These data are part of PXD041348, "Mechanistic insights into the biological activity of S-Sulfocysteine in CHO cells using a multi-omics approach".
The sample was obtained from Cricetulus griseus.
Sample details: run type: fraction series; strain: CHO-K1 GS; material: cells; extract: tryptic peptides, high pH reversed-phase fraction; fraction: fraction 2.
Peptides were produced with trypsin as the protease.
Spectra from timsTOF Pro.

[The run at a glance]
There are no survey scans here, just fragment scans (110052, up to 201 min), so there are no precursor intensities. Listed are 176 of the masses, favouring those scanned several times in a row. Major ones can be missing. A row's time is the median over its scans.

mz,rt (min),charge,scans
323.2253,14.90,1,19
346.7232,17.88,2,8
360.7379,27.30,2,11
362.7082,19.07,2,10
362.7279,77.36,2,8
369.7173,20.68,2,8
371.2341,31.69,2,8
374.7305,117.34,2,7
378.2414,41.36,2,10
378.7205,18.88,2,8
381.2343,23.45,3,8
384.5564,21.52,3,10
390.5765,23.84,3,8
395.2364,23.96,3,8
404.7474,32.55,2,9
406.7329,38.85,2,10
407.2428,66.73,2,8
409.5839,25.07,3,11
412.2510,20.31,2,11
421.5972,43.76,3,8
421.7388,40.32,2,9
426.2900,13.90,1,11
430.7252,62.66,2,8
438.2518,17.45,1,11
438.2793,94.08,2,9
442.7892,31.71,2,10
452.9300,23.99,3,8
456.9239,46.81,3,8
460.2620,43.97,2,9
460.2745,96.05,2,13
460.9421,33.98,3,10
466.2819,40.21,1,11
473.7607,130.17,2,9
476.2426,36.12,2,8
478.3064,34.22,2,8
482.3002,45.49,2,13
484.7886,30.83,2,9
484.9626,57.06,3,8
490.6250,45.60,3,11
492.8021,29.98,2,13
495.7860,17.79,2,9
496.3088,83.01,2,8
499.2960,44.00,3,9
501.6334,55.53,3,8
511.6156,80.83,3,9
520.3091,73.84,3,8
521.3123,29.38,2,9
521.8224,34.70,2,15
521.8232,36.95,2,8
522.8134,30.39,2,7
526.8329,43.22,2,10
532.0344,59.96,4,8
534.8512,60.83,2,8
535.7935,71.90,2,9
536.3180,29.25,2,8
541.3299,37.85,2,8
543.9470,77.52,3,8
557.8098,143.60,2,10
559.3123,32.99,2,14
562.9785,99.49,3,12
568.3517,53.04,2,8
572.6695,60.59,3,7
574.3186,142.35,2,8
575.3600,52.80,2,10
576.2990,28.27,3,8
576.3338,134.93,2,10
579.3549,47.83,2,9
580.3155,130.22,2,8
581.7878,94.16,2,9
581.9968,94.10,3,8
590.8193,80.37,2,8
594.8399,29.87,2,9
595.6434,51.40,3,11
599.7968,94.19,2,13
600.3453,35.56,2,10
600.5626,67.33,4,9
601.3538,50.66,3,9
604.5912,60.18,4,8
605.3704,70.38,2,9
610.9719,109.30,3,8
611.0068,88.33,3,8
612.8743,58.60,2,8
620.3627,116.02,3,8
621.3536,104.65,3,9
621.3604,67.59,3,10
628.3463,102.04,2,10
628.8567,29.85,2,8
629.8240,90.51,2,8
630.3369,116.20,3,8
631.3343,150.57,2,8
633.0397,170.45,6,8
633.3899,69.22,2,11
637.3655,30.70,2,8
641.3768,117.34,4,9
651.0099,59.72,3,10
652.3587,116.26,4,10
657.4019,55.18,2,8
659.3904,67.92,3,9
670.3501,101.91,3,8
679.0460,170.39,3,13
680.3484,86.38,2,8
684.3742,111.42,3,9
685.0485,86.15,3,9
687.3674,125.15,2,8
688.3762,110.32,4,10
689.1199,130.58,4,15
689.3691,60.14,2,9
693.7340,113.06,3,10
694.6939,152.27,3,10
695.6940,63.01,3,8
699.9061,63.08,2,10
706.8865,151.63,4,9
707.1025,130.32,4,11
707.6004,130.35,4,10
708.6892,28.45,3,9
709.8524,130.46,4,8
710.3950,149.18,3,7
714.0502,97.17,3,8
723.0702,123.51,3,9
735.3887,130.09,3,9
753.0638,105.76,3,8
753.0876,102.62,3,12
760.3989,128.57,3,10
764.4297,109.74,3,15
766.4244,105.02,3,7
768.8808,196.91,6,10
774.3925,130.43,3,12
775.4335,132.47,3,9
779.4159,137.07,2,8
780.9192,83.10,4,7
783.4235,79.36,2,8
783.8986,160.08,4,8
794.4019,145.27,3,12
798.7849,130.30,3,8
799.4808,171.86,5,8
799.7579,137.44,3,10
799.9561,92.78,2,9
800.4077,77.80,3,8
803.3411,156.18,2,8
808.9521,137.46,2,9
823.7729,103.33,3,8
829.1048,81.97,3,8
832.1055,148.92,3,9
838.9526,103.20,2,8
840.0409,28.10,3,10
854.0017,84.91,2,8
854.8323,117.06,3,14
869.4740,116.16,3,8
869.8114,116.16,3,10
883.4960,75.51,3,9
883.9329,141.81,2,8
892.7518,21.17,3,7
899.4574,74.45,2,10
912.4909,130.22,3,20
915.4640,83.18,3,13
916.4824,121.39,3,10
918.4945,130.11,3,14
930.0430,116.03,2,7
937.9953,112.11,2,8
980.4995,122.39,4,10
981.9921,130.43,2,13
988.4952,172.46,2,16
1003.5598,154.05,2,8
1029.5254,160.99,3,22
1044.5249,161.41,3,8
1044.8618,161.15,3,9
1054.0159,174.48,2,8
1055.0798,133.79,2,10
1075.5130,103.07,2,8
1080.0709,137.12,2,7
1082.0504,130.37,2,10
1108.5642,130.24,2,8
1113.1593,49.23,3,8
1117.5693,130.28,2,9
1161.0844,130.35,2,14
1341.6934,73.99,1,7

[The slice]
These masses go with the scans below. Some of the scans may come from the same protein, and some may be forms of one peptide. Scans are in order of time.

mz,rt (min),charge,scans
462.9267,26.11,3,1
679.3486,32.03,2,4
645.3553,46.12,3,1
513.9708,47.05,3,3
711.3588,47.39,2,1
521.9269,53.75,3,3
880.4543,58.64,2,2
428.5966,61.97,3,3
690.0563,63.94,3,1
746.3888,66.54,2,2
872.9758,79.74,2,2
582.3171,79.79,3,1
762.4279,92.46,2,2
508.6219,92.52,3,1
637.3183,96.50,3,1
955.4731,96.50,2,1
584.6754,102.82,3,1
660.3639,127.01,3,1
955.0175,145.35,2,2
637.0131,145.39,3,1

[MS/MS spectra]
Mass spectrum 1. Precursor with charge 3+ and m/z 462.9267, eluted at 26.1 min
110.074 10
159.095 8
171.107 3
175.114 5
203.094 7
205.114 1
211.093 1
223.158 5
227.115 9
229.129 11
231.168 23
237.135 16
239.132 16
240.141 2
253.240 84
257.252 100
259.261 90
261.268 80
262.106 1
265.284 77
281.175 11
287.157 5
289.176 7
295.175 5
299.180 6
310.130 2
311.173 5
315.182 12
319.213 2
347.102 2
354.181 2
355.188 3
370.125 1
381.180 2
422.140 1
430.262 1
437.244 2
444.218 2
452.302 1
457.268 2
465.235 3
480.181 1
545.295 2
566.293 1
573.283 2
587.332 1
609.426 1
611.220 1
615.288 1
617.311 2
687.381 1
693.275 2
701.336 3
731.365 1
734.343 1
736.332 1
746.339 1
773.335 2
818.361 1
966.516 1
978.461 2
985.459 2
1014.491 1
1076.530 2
Ranking: no reliable match

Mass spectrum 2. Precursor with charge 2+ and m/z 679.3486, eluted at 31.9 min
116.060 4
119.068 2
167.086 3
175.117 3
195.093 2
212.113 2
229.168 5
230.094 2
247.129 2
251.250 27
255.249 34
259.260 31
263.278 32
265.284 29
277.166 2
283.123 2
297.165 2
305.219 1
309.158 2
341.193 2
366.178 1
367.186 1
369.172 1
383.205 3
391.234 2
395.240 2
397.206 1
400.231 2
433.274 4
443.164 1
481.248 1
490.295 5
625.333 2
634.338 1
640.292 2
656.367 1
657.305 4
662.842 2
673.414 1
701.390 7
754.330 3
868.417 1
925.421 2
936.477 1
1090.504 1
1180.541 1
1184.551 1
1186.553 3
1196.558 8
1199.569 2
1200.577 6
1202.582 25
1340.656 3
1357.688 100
Ranking:
#1 [+304.2071]-QGPNPC[+57.0215]PQR: highly likely, 90%
From: Thrombomodulin (Thbd, A0A8C2LUW1)
What each peak is: 175.117 y1, 383.205 y3-NH3, 400.231 y3, 433.274 b1, 490.295 b2, 640.292 y5-NH3, 657.305 y5, 701.390 b4, 754.330 y6-NH3, 868.417 y7, 925.421 y8

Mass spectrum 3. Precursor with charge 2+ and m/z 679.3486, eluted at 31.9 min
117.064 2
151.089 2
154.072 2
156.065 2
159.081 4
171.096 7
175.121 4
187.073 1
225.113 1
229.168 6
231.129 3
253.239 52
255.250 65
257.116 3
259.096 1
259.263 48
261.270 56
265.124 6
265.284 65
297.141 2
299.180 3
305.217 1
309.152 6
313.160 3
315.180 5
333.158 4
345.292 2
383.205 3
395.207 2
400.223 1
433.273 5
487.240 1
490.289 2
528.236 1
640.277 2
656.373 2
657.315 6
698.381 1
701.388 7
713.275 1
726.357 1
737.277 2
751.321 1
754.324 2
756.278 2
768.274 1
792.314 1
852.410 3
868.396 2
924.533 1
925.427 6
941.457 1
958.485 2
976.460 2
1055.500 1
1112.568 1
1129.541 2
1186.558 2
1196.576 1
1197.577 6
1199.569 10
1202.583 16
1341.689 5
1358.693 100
The same precursor as scan 2 and at about the same time. Shared peaks include scan 2's b1, b2, b4, y1, y3, y5 and y8.
Ranking:
#1 [+304.2071]-QGPNPC[+57.0215]PQR: highly likely, 90%
From: Thrombomodulin (Thbd, A0A8C2LUW1)
What each peak is: 175.121 y1, 383.205 y3-NH3, 400.223 y3, 433.273 b1, 490.289 b2, 640.277 y5-NH3, 657.315 y5, 701.388 b4, 754.324 y6-NH3, 868.396 y7, 925.427 y8, 941.457 b6-NH3, 958.485 b6

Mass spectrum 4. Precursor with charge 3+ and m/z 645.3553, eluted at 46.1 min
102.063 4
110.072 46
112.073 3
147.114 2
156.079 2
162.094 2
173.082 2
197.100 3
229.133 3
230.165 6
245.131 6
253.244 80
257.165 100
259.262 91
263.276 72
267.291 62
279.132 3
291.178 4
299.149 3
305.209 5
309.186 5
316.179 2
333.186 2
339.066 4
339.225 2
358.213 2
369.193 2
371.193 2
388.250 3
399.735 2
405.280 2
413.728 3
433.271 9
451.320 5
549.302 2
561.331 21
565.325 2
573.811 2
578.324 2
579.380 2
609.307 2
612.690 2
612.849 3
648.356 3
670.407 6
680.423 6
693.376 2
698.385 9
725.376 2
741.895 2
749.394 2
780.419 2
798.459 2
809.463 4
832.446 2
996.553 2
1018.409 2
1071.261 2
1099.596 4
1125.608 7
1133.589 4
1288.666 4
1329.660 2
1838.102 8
Ranking:
#1 [+304.2071]-QQHQLGEETQK[+304.2071]: almost certain, 99%
From: Semaphorin-3C (Sema3c, A0A8C2MAL7)
What each peak is: 110.072 imm. H, 405.280 a1, 413.728 b4^2+, 433.271 b1, 451.320 y1, 561.331 b2, 579.380 y2, 670.407 a3, 680.423 y3, 698.385 b3, 809.463 y4, 996.553 b6, 1125.608 b7

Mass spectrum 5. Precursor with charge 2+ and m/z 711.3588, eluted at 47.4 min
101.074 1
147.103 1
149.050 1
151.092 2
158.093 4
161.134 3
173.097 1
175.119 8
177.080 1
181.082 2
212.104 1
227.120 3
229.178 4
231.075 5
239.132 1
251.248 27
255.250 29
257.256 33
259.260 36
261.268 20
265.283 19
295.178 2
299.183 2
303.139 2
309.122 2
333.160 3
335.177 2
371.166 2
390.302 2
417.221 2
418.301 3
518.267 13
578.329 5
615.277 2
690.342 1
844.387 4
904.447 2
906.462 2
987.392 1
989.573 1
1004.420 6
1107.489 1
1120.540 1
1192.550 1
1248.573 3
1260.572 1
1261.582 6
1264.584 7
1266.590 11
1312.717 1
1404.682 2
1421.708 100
Ranking:
#1 [+304.2071]-IC[+57.0215]PNDTGGQR: highly likely, 90%
From: Semaphorin-3C (Sema3c, A0A8C2MAL7)
What each peak is: 158.093 y1-NH3, 175.119 y1, 390.302 a1, 417.221 y4, 418.301 b1, 518.267 y5, 578.329 b2, 615.277 y6-H2O, 844.387 y8, 904.447 b5, 987.392 y9-NH3, 1004.420 y9, 1421.708 precursor

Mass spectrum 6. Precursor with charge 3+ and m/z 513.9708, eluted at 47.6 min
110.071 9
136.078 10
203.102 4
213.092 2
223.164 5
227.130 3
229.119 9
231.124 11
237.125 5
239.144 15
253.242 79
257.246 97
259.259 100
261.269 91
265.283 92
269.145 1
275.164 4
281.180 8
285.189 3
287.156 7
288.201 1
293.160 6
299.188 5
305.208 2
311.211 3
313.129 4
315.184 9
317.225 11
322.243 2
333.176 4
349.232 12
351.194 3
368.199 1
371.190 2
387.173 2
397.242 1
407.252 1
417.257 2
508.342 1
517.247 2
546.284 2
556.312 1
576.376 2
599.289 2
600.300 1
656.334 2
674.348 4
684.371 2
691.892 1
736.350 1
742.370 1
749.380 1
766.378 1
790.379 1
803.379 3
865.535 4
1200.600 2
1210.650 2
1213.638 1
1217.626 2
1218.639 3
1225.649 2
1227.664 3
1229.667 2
Ranking:
#1 [+304.2071]-K[+304.2071]EQEELR: highly likely, 90%
From: GDP-fucose protein O-fucosyltransferase 2 (Pofut2, A0A8C2MWH8)
What each peak is: 288.201 y2, 546.284 y4, 656.334 y5-H2O, 674.348 y5, 803.379 y6

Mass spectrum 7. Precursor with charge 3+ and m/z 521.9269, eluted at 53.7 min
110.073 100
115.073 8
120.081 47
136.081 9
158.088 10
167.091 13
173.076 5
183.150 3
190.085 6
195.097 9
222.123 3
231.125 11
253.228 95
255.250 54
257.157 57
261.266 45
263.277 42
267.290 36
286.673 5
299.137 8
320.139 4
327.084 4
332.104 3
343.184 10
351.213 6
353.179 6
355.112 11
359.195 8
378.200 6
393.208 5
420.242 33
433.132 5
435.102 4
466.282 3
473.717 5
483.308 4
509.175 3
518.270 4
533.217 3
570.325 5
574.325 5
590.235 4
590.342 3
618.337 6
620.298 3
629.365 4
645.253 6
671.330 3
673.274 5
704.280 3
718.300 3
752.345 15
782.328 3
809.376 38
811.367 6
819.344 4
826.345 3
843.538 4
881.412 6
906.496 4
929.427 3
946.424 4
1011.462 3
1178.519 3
Ranking:
#1 [+304.2071]-DPTHGC[+57.0215]GNFVR: highly likely, 90%
From: Semaphorin-3C (Sema3c, A0A8C2MAL7)
What each peak is: 110.073 imm. H, 120.081 imm. F, 257.157 y2-NH3, 378.200 b4^2+, 420.242 b1, 473.717 y8^2+, 518.270 y4-NH3, 590.342 a3, 618.337 b3, 752.345 y6, 809.376 y7, 946.424 y8, 1011.462 b7-H2O

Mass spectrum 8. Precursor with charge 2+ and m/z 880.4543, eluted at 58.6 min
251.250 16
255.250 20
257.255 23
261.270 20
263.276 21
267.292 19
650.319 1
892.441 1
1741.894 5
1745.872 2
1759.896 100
Ranking:
#1 [+304.2071]-QGC[+57.0215]IEEQC[+57.0215]K[+304.2071]: highly likely, 90%
From: Dedicator of cytokinesis protein 11 isoform X2 (Dock11, A0A9J7GLG5)
What each peak is: 650.319 b3, 892.441 b5, 1759.896 precursor

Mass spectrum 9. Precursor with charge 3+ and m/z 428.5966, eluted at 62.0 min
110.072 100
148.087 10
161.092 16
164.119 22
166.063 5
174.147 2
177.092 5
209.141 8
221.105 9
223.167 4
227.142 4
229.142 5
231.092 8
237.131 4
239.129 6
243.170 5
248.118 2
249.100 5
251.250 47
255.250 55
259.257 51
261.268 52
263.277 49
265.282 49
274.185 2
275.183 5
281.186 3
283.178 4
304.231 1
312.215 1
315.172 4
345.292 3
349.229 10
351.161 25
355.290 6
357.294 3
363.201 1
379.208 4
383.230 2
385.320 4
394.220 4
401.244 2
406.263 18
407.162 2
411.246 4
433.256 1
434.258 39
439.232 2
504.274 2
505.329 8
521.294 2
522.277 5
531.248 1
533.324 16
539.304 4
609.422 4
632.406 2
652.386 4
Ranking:
#1 [+304.2071]-EVVLQHVR: almost certain, 99%
From: Thrombomodulin (Thbd, A0A8C2LUW1)
What each peak is: 110.072 imm. H, 274.185 y2, 379.208 internal-LQH, 394.220 y3-NH3, 406.263 a1, 411.246 y3, 434.258 b1, 505.329 a2, 521.294 y4-H2O, 522.277 y4-NH3, 533.324 b2, 539.304 y4, 652.386 y5

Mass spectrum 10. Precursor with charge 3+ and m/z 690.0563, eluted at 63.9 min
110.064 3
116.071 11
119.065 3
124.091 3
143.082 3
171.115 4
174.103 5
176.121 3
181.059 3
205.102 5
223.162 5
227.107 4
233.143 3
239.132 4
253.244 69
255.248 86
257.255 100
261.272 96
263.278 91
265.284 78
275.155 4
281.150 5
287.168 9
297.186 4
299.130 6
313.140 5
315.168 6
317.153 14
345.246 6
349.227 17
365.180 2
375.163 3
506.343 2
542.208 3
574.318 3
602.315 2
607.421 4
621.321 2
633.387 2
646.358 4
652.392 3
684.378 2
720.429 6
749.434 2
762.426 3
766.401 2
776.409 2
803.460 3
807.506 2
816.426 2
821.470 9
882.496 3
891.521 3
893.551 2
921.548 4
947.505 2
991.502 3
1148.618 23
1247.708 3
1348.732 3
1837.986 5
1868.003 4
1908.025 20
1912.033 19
Ranking:
#1 [+304.2071]-TVQSTVPEDAEK[+304.2071]R: highly likely, 90%
From: Dedicator of cytokinesis protein 11 isoform X2 (Dock11, A0A9J7GLG5)
What each peak is: 607.421 y2, 633.387 b3, 684.378 precursor-NH3^3+, 720.429 b4, 803.460 b5-H2O, 807.506 y4, 821.470 b5, 1148.618 y7, 1247.708 y8, 1348.732 y9

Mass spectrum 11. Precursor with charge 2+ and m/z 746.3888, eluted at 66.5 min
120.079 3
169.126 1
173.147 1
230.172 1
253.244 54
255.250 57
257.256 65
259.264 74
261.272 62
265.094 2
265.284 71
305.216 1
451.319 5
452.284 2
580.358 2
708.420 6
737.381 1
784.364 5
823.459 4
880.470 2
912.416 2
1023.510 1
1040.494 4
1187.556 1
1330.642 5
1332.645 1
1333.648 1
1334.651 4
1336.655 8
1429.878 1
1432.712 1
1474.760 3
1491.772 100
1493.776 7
Ranking:
#1 [+304.2071]-FC[+57.0215]GDQEK[+304.2071]: highly likely, 90%
From: GDP-fucose protein O-fucosyltransferase 2 (Pofut2, A0A8C2MWH8)
What each peak is: 120.079 imm. F, 305.216 tag ion, 451.319 y1, 452.284 b1, 580.358 y2, 708.420 y3, 737.381 precursor-H2O^2+, 784.364 b4, 823.459 y4, 880.470 y5, 912.416 b5, 1040.494 y6, 1491.772 precursor

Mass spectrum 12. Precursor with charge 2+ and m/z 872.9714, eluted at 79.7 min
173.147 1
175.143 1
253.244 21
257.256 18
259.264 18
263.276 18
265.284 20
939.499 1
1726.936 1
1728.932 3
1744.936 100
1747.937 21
Ranking:
#1 [+304.2071]-VEC[+57.0215]LGSEGASK[+304.2071]: about even, 60%
From: Intercellular adhesion molecule 5 (I79_005887, G3H6D2), if the peptide is right
What each peak is: 939.499 y7, 1744.936 precursor

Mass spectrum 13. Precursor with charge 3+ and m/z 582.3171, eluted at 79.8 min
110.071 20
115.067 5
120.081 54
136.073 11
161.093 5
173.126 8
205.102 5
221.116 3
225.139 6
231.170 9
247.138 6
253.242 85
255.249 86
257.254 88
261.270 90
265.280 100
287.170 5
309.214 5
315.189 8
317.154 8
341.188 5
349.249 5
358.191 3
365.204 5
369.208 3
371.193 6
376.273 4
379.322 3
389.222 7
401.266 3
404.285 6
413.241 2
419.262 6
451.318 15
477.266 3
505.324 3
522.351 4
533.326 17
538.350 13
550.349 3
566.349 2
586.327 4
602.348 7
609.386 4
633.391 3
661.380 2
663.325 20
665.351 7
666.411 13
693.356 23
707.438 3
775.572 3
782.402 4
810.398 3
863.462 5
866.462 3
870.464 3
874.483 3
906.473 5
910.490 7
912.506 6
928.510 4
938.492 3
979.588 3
Ranking:
#1 [+304.2071]-VEC[+57.0215]LGSEGASK[+304.2071]: highly likely, 90%
From: Intercellular adhesion molecule 5 (I79_005887, G3H6D2)
What each peak is: 389.222 y5-H2O^2+, 404.285 b1, 451.318 y1, 505.324 a2, 533.326 b2, 538.350 y2, 609.386 y3, 665.351 a3, 666.411 y4, 693.356 b3, 863.462 b5

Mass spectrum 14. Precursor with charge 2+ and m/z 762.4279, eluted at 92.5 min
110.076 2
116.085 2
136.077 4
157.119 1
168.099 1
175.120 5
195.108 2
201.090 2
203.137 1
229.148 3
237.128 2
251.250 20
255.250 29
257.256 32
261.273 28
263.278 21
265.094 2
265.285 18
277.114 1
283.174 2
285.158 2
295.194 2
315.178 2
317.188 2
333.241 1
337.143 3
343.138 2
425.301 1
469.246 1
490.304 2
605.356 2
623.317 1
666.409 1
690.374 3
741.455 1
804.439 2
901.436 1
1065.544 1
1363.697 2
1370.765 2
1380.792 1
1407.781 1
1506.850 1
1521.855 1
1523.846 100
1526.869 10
Ranking:
#1 [+304.2071]-NAAEIVQYGVR: highly likely, 90%
From: Semaphorin-3C (Sema3c, A0A8C2MAL7)
What each peak is: 136.077 imm. Y, 175.120 y1, 490.304 b2, 690.374 b4, 1523.846 precursor

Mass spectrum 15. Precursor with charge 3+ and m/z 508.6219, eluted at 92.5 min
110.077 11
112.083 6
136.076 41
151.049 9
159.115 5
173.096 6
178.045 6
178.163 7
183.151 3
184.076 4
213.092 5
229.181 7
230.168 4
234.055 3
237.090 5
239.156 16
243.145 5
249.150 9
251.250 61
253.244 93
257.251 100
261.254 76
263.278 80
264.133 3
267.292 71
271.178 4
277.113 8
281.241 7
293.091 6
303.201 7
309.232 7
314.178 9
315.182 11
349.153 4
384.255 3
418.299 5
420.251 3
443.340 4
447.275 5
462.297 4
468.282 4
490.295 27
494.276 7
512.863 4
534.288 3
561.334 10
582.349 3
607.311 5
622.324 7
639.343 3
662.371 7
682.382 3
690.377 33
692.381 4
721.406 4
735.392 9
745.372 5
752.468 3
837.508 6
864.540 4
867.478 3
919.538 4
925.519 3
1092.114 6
Ranking:
#1 [+304.2071]-NAAEIVQYGVR: almost certain, 98%
From: Semaphorin-3C (Sema3c, A0A8C2MAL7)
What each peak is: 136.076 imm. Y, 314.178 y3-NH3, 462.297 a2, 490.295 b2, 494.276 y4, 561.334 b3, 622.324 y5, 690.377 b4, 721.406 y6

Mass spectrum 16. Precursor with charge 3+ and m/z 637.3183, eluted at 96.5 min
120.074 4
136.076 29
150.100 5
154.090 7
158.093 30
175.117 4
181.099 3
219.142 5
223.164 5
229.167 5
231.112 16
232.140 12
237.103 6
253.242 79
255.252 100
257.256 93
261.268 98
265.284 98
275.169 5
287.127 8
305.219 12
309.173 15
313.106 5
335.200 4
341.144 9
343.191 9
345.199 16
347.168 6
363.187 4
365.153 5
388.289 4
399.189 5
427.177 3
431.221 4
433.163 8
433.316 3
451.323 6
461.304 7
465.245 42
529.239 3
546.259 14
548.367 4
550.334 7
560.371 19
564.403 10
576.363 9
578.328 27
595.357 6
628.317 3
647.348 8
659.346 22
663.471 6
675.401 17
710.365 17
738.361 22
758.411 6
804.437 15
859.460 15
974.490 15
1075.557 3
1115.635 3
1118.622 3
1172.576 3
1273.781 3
Ranking:
#1 [+304.2071]-C[+57.0215]LC[+57.0215]PTDTVLQADGR: almost certain, 99%
From: Thrombomodulin (Thbd, A0A8C2LUW1)
What each peak is: 158.093 y1-NH3, 175.117 y1, 232.140 y2, 347.168 y3, 465.245 b1, 529.239 y5-NH3, 546.259 y5, 550.334 a2, 578.328 b2, 659.346 y6, 710.365 a3, 738.361 b3, 758.411 y7, 859.460 y8, 974.490 y9, 1075.557 y10, 1172.576 y11
Looks chimeric with: [+304.2071]-GVVDEQASSAVLK[+304.2071] (3+), giving 461.304 b2, 560.371 b3, 564.403 y2, 663.471 y3, 675.401 b4, 804.437 b5

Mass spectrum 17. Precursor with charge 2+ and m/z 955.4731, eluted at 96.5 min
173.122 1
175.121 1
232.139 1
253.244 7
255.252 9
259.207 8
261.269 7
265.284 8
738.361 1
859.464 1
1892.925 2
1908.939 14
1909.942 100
Same neutral mass as scan 16, in a different charge state and at about the same time. The peaks in common include that scan's b3, y1, y2 and y8.
Ranking:
#1 [+304.2071]-C[+57.0215]LC[+57.0215]PTDTVLQADGR: highly likely, 90%
From: Thrombomodulin (Thbd, A0A8C2LUW1)
What each peak is: 175.121 y1, 232.139 y2, 738.361 b3, 859.464 y8, 1909.942 precursor

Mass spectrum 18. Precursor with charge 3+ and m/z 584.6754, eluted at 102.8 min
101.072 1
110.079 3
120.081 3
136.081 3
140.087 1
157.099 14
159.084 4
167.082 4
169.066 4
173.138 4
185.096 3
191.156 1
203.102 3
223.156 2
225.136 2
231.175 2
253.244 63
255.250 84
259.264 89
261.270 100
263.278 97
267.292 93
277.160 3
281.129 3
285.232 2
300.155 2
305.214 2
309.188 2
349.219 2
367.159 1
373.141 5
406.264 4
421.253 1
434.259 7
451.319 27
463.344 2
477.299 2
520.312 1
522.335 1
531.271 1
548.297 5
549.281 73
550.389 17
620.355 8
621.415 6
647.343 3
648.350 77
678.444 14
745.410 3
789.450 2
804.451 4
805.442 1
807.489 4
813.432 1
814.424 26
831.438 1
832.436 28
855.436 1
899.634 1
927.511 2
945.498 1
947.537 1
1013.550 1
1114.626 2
Ranking:
#1 [+304.2071]-EDVPSLEGAVK[+304.2071]: almost certain, 99%
From: GDP-fucose protein O-fucosyltransferase 2 (Pofut2, A0A8C2MWH8)
What each peak is: 300.155 internal-LEG, 305.214 tag ion, 406.264 a1, 434.259 b1, 451.319 y1, 531.271 b2-H2O, 549.281 b2, 550.389 y2, 620.355 a3, 621.415 y3, 648.350 b3, 678.444 y4, 745.410 b4, 807.489 y5, 814.424 b5-H2O, 832.436 b5, 927.511 b6-H2O

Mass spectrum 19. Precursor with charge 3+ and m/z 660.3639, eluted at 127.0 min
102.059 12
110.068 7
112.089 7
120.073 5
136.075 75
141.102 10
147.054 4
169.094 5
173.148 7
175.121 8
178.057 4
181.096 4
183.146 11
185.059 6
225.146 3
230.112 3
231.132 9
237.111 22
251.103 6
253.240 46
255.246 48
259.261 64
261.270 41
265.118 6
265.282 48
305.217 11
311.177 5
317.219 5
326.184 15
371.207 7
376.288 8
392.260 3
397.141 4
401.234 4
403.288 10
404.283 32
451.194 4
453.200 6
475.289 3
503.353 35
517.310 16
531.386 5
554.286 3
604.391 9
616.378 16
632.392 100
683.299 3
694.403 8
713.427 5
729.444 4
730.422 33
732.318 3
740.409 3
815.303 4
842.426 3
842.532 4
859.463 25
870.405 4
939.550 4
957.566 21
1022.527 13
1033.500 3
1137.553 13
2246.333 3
Ranking:
#1 [+304.2071]-VVEPLDYENVITQR: almost certain, 99%
From: Dedicator of cytokinesis protein 11 isoform X2 (Dock11, A0A9J7GLG5)
What each peak is: 136.075 imm. Y, 175.121 y1, 230.112 internal-TQ, 305.217 tag ion, 376.288 a1, 404.283 b1, 503.353 b2, 517.310 y4, 616.378 y5, 632.392 b3, 729.444 b4, 730.422 y6, 732.318 internal-PLDYEN, 842.532 b5, 859.463 y7, 939.550 b6-H2O, 957.566 b6, 1022.527 y8, 1137.553 y9

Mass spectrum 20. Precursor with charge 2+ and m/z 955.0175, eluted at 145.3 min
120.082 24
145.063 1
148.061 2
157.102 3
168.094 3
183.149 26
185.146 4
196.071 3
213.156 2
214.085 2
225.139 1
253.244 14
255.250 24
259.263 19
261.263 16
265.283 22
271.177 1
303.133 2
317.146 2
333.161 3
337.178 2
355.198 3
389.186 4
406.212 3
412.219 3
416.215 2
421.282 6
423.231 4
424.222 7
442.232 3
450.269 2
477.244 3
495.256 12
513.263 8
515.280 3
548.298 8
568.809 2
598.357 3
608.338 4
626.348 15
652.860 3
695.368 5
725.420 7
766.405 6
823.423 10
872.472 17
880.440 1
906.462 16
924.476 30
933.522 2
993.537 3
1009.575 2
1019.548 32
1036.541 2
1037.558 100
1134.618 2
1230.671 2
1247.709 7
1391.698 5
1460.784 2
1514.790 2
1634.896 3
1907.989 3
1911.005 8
Ranking:
#1 [+304.2071]-GADFQTLPIGSSAIVE: almost certain, 99%
From: Thrombomodulin (Thbd, A0A8C2LUW1)
What each peak is: 120.082 imm. F, 148.061 y1, 355.198 internal-PIGS, 442.232 internal-PIGSS, 513.263 internal-PIGSSA, 548.298 b3, 695.368 b4, 823.423 b5, 872.472 y9, 906.462 b6-H2O, 924.476 b6, 1019.548 b7-H2O, 1037.558 b7, 1134.618 b8, 1230.671 b9-NH3, 1247.709 b9, 1460.784 b12-H2O

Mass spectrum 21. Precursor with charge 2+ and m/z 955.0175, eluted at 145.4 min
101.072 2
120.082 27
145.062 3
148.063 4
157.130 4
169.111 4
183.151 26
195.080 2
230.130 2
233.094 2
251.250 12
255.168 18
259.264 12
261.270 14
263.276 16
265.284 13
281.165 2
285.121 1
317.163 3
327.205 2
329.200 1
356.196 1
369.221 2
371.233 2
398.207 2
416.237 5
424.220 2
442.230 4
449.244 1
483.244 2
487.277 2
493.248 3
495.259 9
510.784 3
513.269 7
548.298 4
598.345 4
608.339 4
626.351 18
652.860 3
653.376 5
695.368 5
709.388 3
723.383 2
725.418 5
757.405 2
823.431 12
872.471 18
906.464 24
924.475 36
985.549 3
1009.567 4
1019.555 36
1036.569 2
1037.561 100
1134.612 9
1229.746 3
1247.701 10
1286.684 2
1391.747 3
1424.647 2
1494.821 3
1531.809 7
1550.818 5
The same precursor as scan 20 and at about the same time. Shared peaks include that scan's b4, b5, b6, b7, b8, b9, y1 and y9.
Ranking:
#1 [+304.2071]-GADFQTLPIGSSAIVE: almost certain, 99%
From: Thrombomodulin (Thbd, A0A8C2LUW1)
What each peak is: 101.072 imm. Q, 120.082 imm. F, 145.062 internal-GS, 148.063 y1, 442.230 internal-PIGSS, 513.269 internal-PIGSSA, 548.298 b3, 695.368 b4, 757.405 y8-H2O, 823.431 b5, 872.471 y9, 906.464 b6-H2O, 924.475 b6, 985.549 y10, 1009.567 a7, 1019.555 b7-H2O, 1037.561 b7, 1134.612 b8, 1247.701 b9, 1391.747 b11, 1531.809 b13-H2O

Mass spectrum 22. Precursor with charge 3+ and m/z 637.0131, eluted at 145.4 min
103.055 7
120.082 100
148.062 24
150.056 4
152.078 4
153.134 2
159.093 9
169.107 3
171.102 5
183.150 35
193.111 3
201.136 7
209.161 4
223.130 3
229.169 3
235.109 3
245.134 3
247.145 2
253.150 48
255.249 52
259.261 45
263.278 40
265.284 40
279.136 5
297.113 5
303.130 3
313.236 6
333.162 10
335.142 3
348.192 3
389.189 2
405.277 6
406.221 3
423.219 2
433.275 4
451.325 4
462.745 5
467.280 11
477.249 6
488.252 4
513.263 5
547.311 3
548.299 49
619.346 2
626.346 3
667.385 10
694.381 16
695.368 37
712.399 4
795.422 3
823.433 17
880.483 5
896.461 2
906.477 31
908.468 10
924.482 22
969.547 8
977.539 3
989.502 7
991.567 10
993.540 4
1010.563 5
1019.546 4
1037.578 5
Same neutral mass as scan 20, in a different charge state and at about the same time. Shared peaks include scan 20's b3, b4, b5, b6, b7 and y1.
Ranking:
#1 [+304.2071]-GADFQTLPIGSSAIVE: highly likely, 90%
From: Thrombomodulin (Thbd, A0A8C2LUW1)
What each peak is: 120.082 imm. F, 148.062 y1, 303.130 internal-GSSA, 405.277 a2, 433.275 b2, 548.299 b3, 695.368 b4, 823.433 b5, 906.477 b6-H2O, 924.482 b6, 1019.546 b7-H2O, 1037.578 b7

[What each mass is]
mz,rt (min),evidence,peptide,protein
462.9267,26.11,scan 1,unknown,-
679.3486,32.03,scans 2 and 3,[+304.2071]-QGPNPC[+57.0215]PQR,Thbd
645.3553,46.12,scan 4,[+304.2071]-QQHQLGEETQK[+304.2071],Sema3c
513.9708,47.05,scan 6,[+304.2071]-K[+304.2071]EQEELR,Pofut2
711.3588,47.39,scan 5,[+304.2071]-IC[+57.0215]PNDTGGQR,Sema3c
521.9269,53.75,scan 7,[+304.2071]-DPTHGC[+57.0215]GNFVR,Sema3c
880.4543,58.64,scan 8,[+304.2071]-QGC[+57.0215]IEEQC[+57.0215]K[+304.2071],Dock11
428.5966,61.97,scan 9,[+304.2071]-EVVLQHVR,Thbd
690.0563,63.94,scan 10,[+304.2071]-TVQSTVPEDAEK[+304.2071]R,Dock11
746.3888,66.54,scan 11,[+304.2071]-FC[+57.0215]GDQEK[+304.2071],Pofut2
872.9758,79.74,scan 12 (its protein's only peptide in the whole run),[+304.2071]-VEC[+57.0215]LGSEGASK[+304.2071] (uncertain),"Intercellular adhesion molecule 5 (G3H6D2), if the peptide is right (rests on one peptide)"
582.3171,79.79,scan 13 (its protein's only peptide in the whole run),[+304.2071]-VEC[+57.0215]LGSEGASK[+304.2071],Intercellular adhesion molecule 5 (G3H6D2) (rests on one peptide)
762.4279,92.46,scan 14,[+304.2071]-NAAEIVQYGVR,Sema3c
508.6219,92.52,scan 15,[+304.2071]-NAAEIVQYGVR,Sema3c
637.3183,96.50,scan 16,[+304.2071]-C[+57.0215]LC[+57.0215]PTDTVLQADGR,Thbd
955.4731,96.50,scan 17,[+304.2071]-C[+57.0215]LC[+57.0215]PTDTVLQADGR,Thbd
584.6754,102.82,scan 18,[+304.2071]-EDVPSLEGAVK[+304.2071],Pofut2
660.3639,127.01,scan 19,[+304.2071]-VVEPLDYENVITQR,Dock11
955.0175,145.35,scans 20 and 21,[+304.2071]-GADFQTLPIGSSAIVE,Thbd
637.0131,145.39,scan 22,[+304.2071]-GADFQTLPIGSSAIVE,Thbd

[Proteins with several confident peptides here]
- Scans 2, 3, 9, 16, 17, 20, 21 and 22: 4 peptides of Thrombomodulin (Thbd, A0A8C2LUW1). These scans cover residues 201-216, 265-278, 331-339 and 562-569 of its 577 residues.
- Scans 4, 5, 7, 14 and 15: 4 peptides of Semaphorin-3C (Sema3c, A0A8C2MAL7). These scans cover residues 115-125, 273-282, 582-592 and 722-732 of its 759 residues.
- Scans 6, 11 and 18: 3 peptides of GDP-fucose protein O-fucosyltransferase 2 (Pofut2, A0A8C2MWH8). These scans cover residues 304-314, 337-343 and 411-417 of its 429 residues.
- Scans 8, 10 and 19: 3 peptides of Dedicator of cytokinesis protein 11 isoform X2 (Dock11, A0A9J7GLG5). These scans cover residues 39-52, 83-95 and 1883-1891 of its 2080 residues.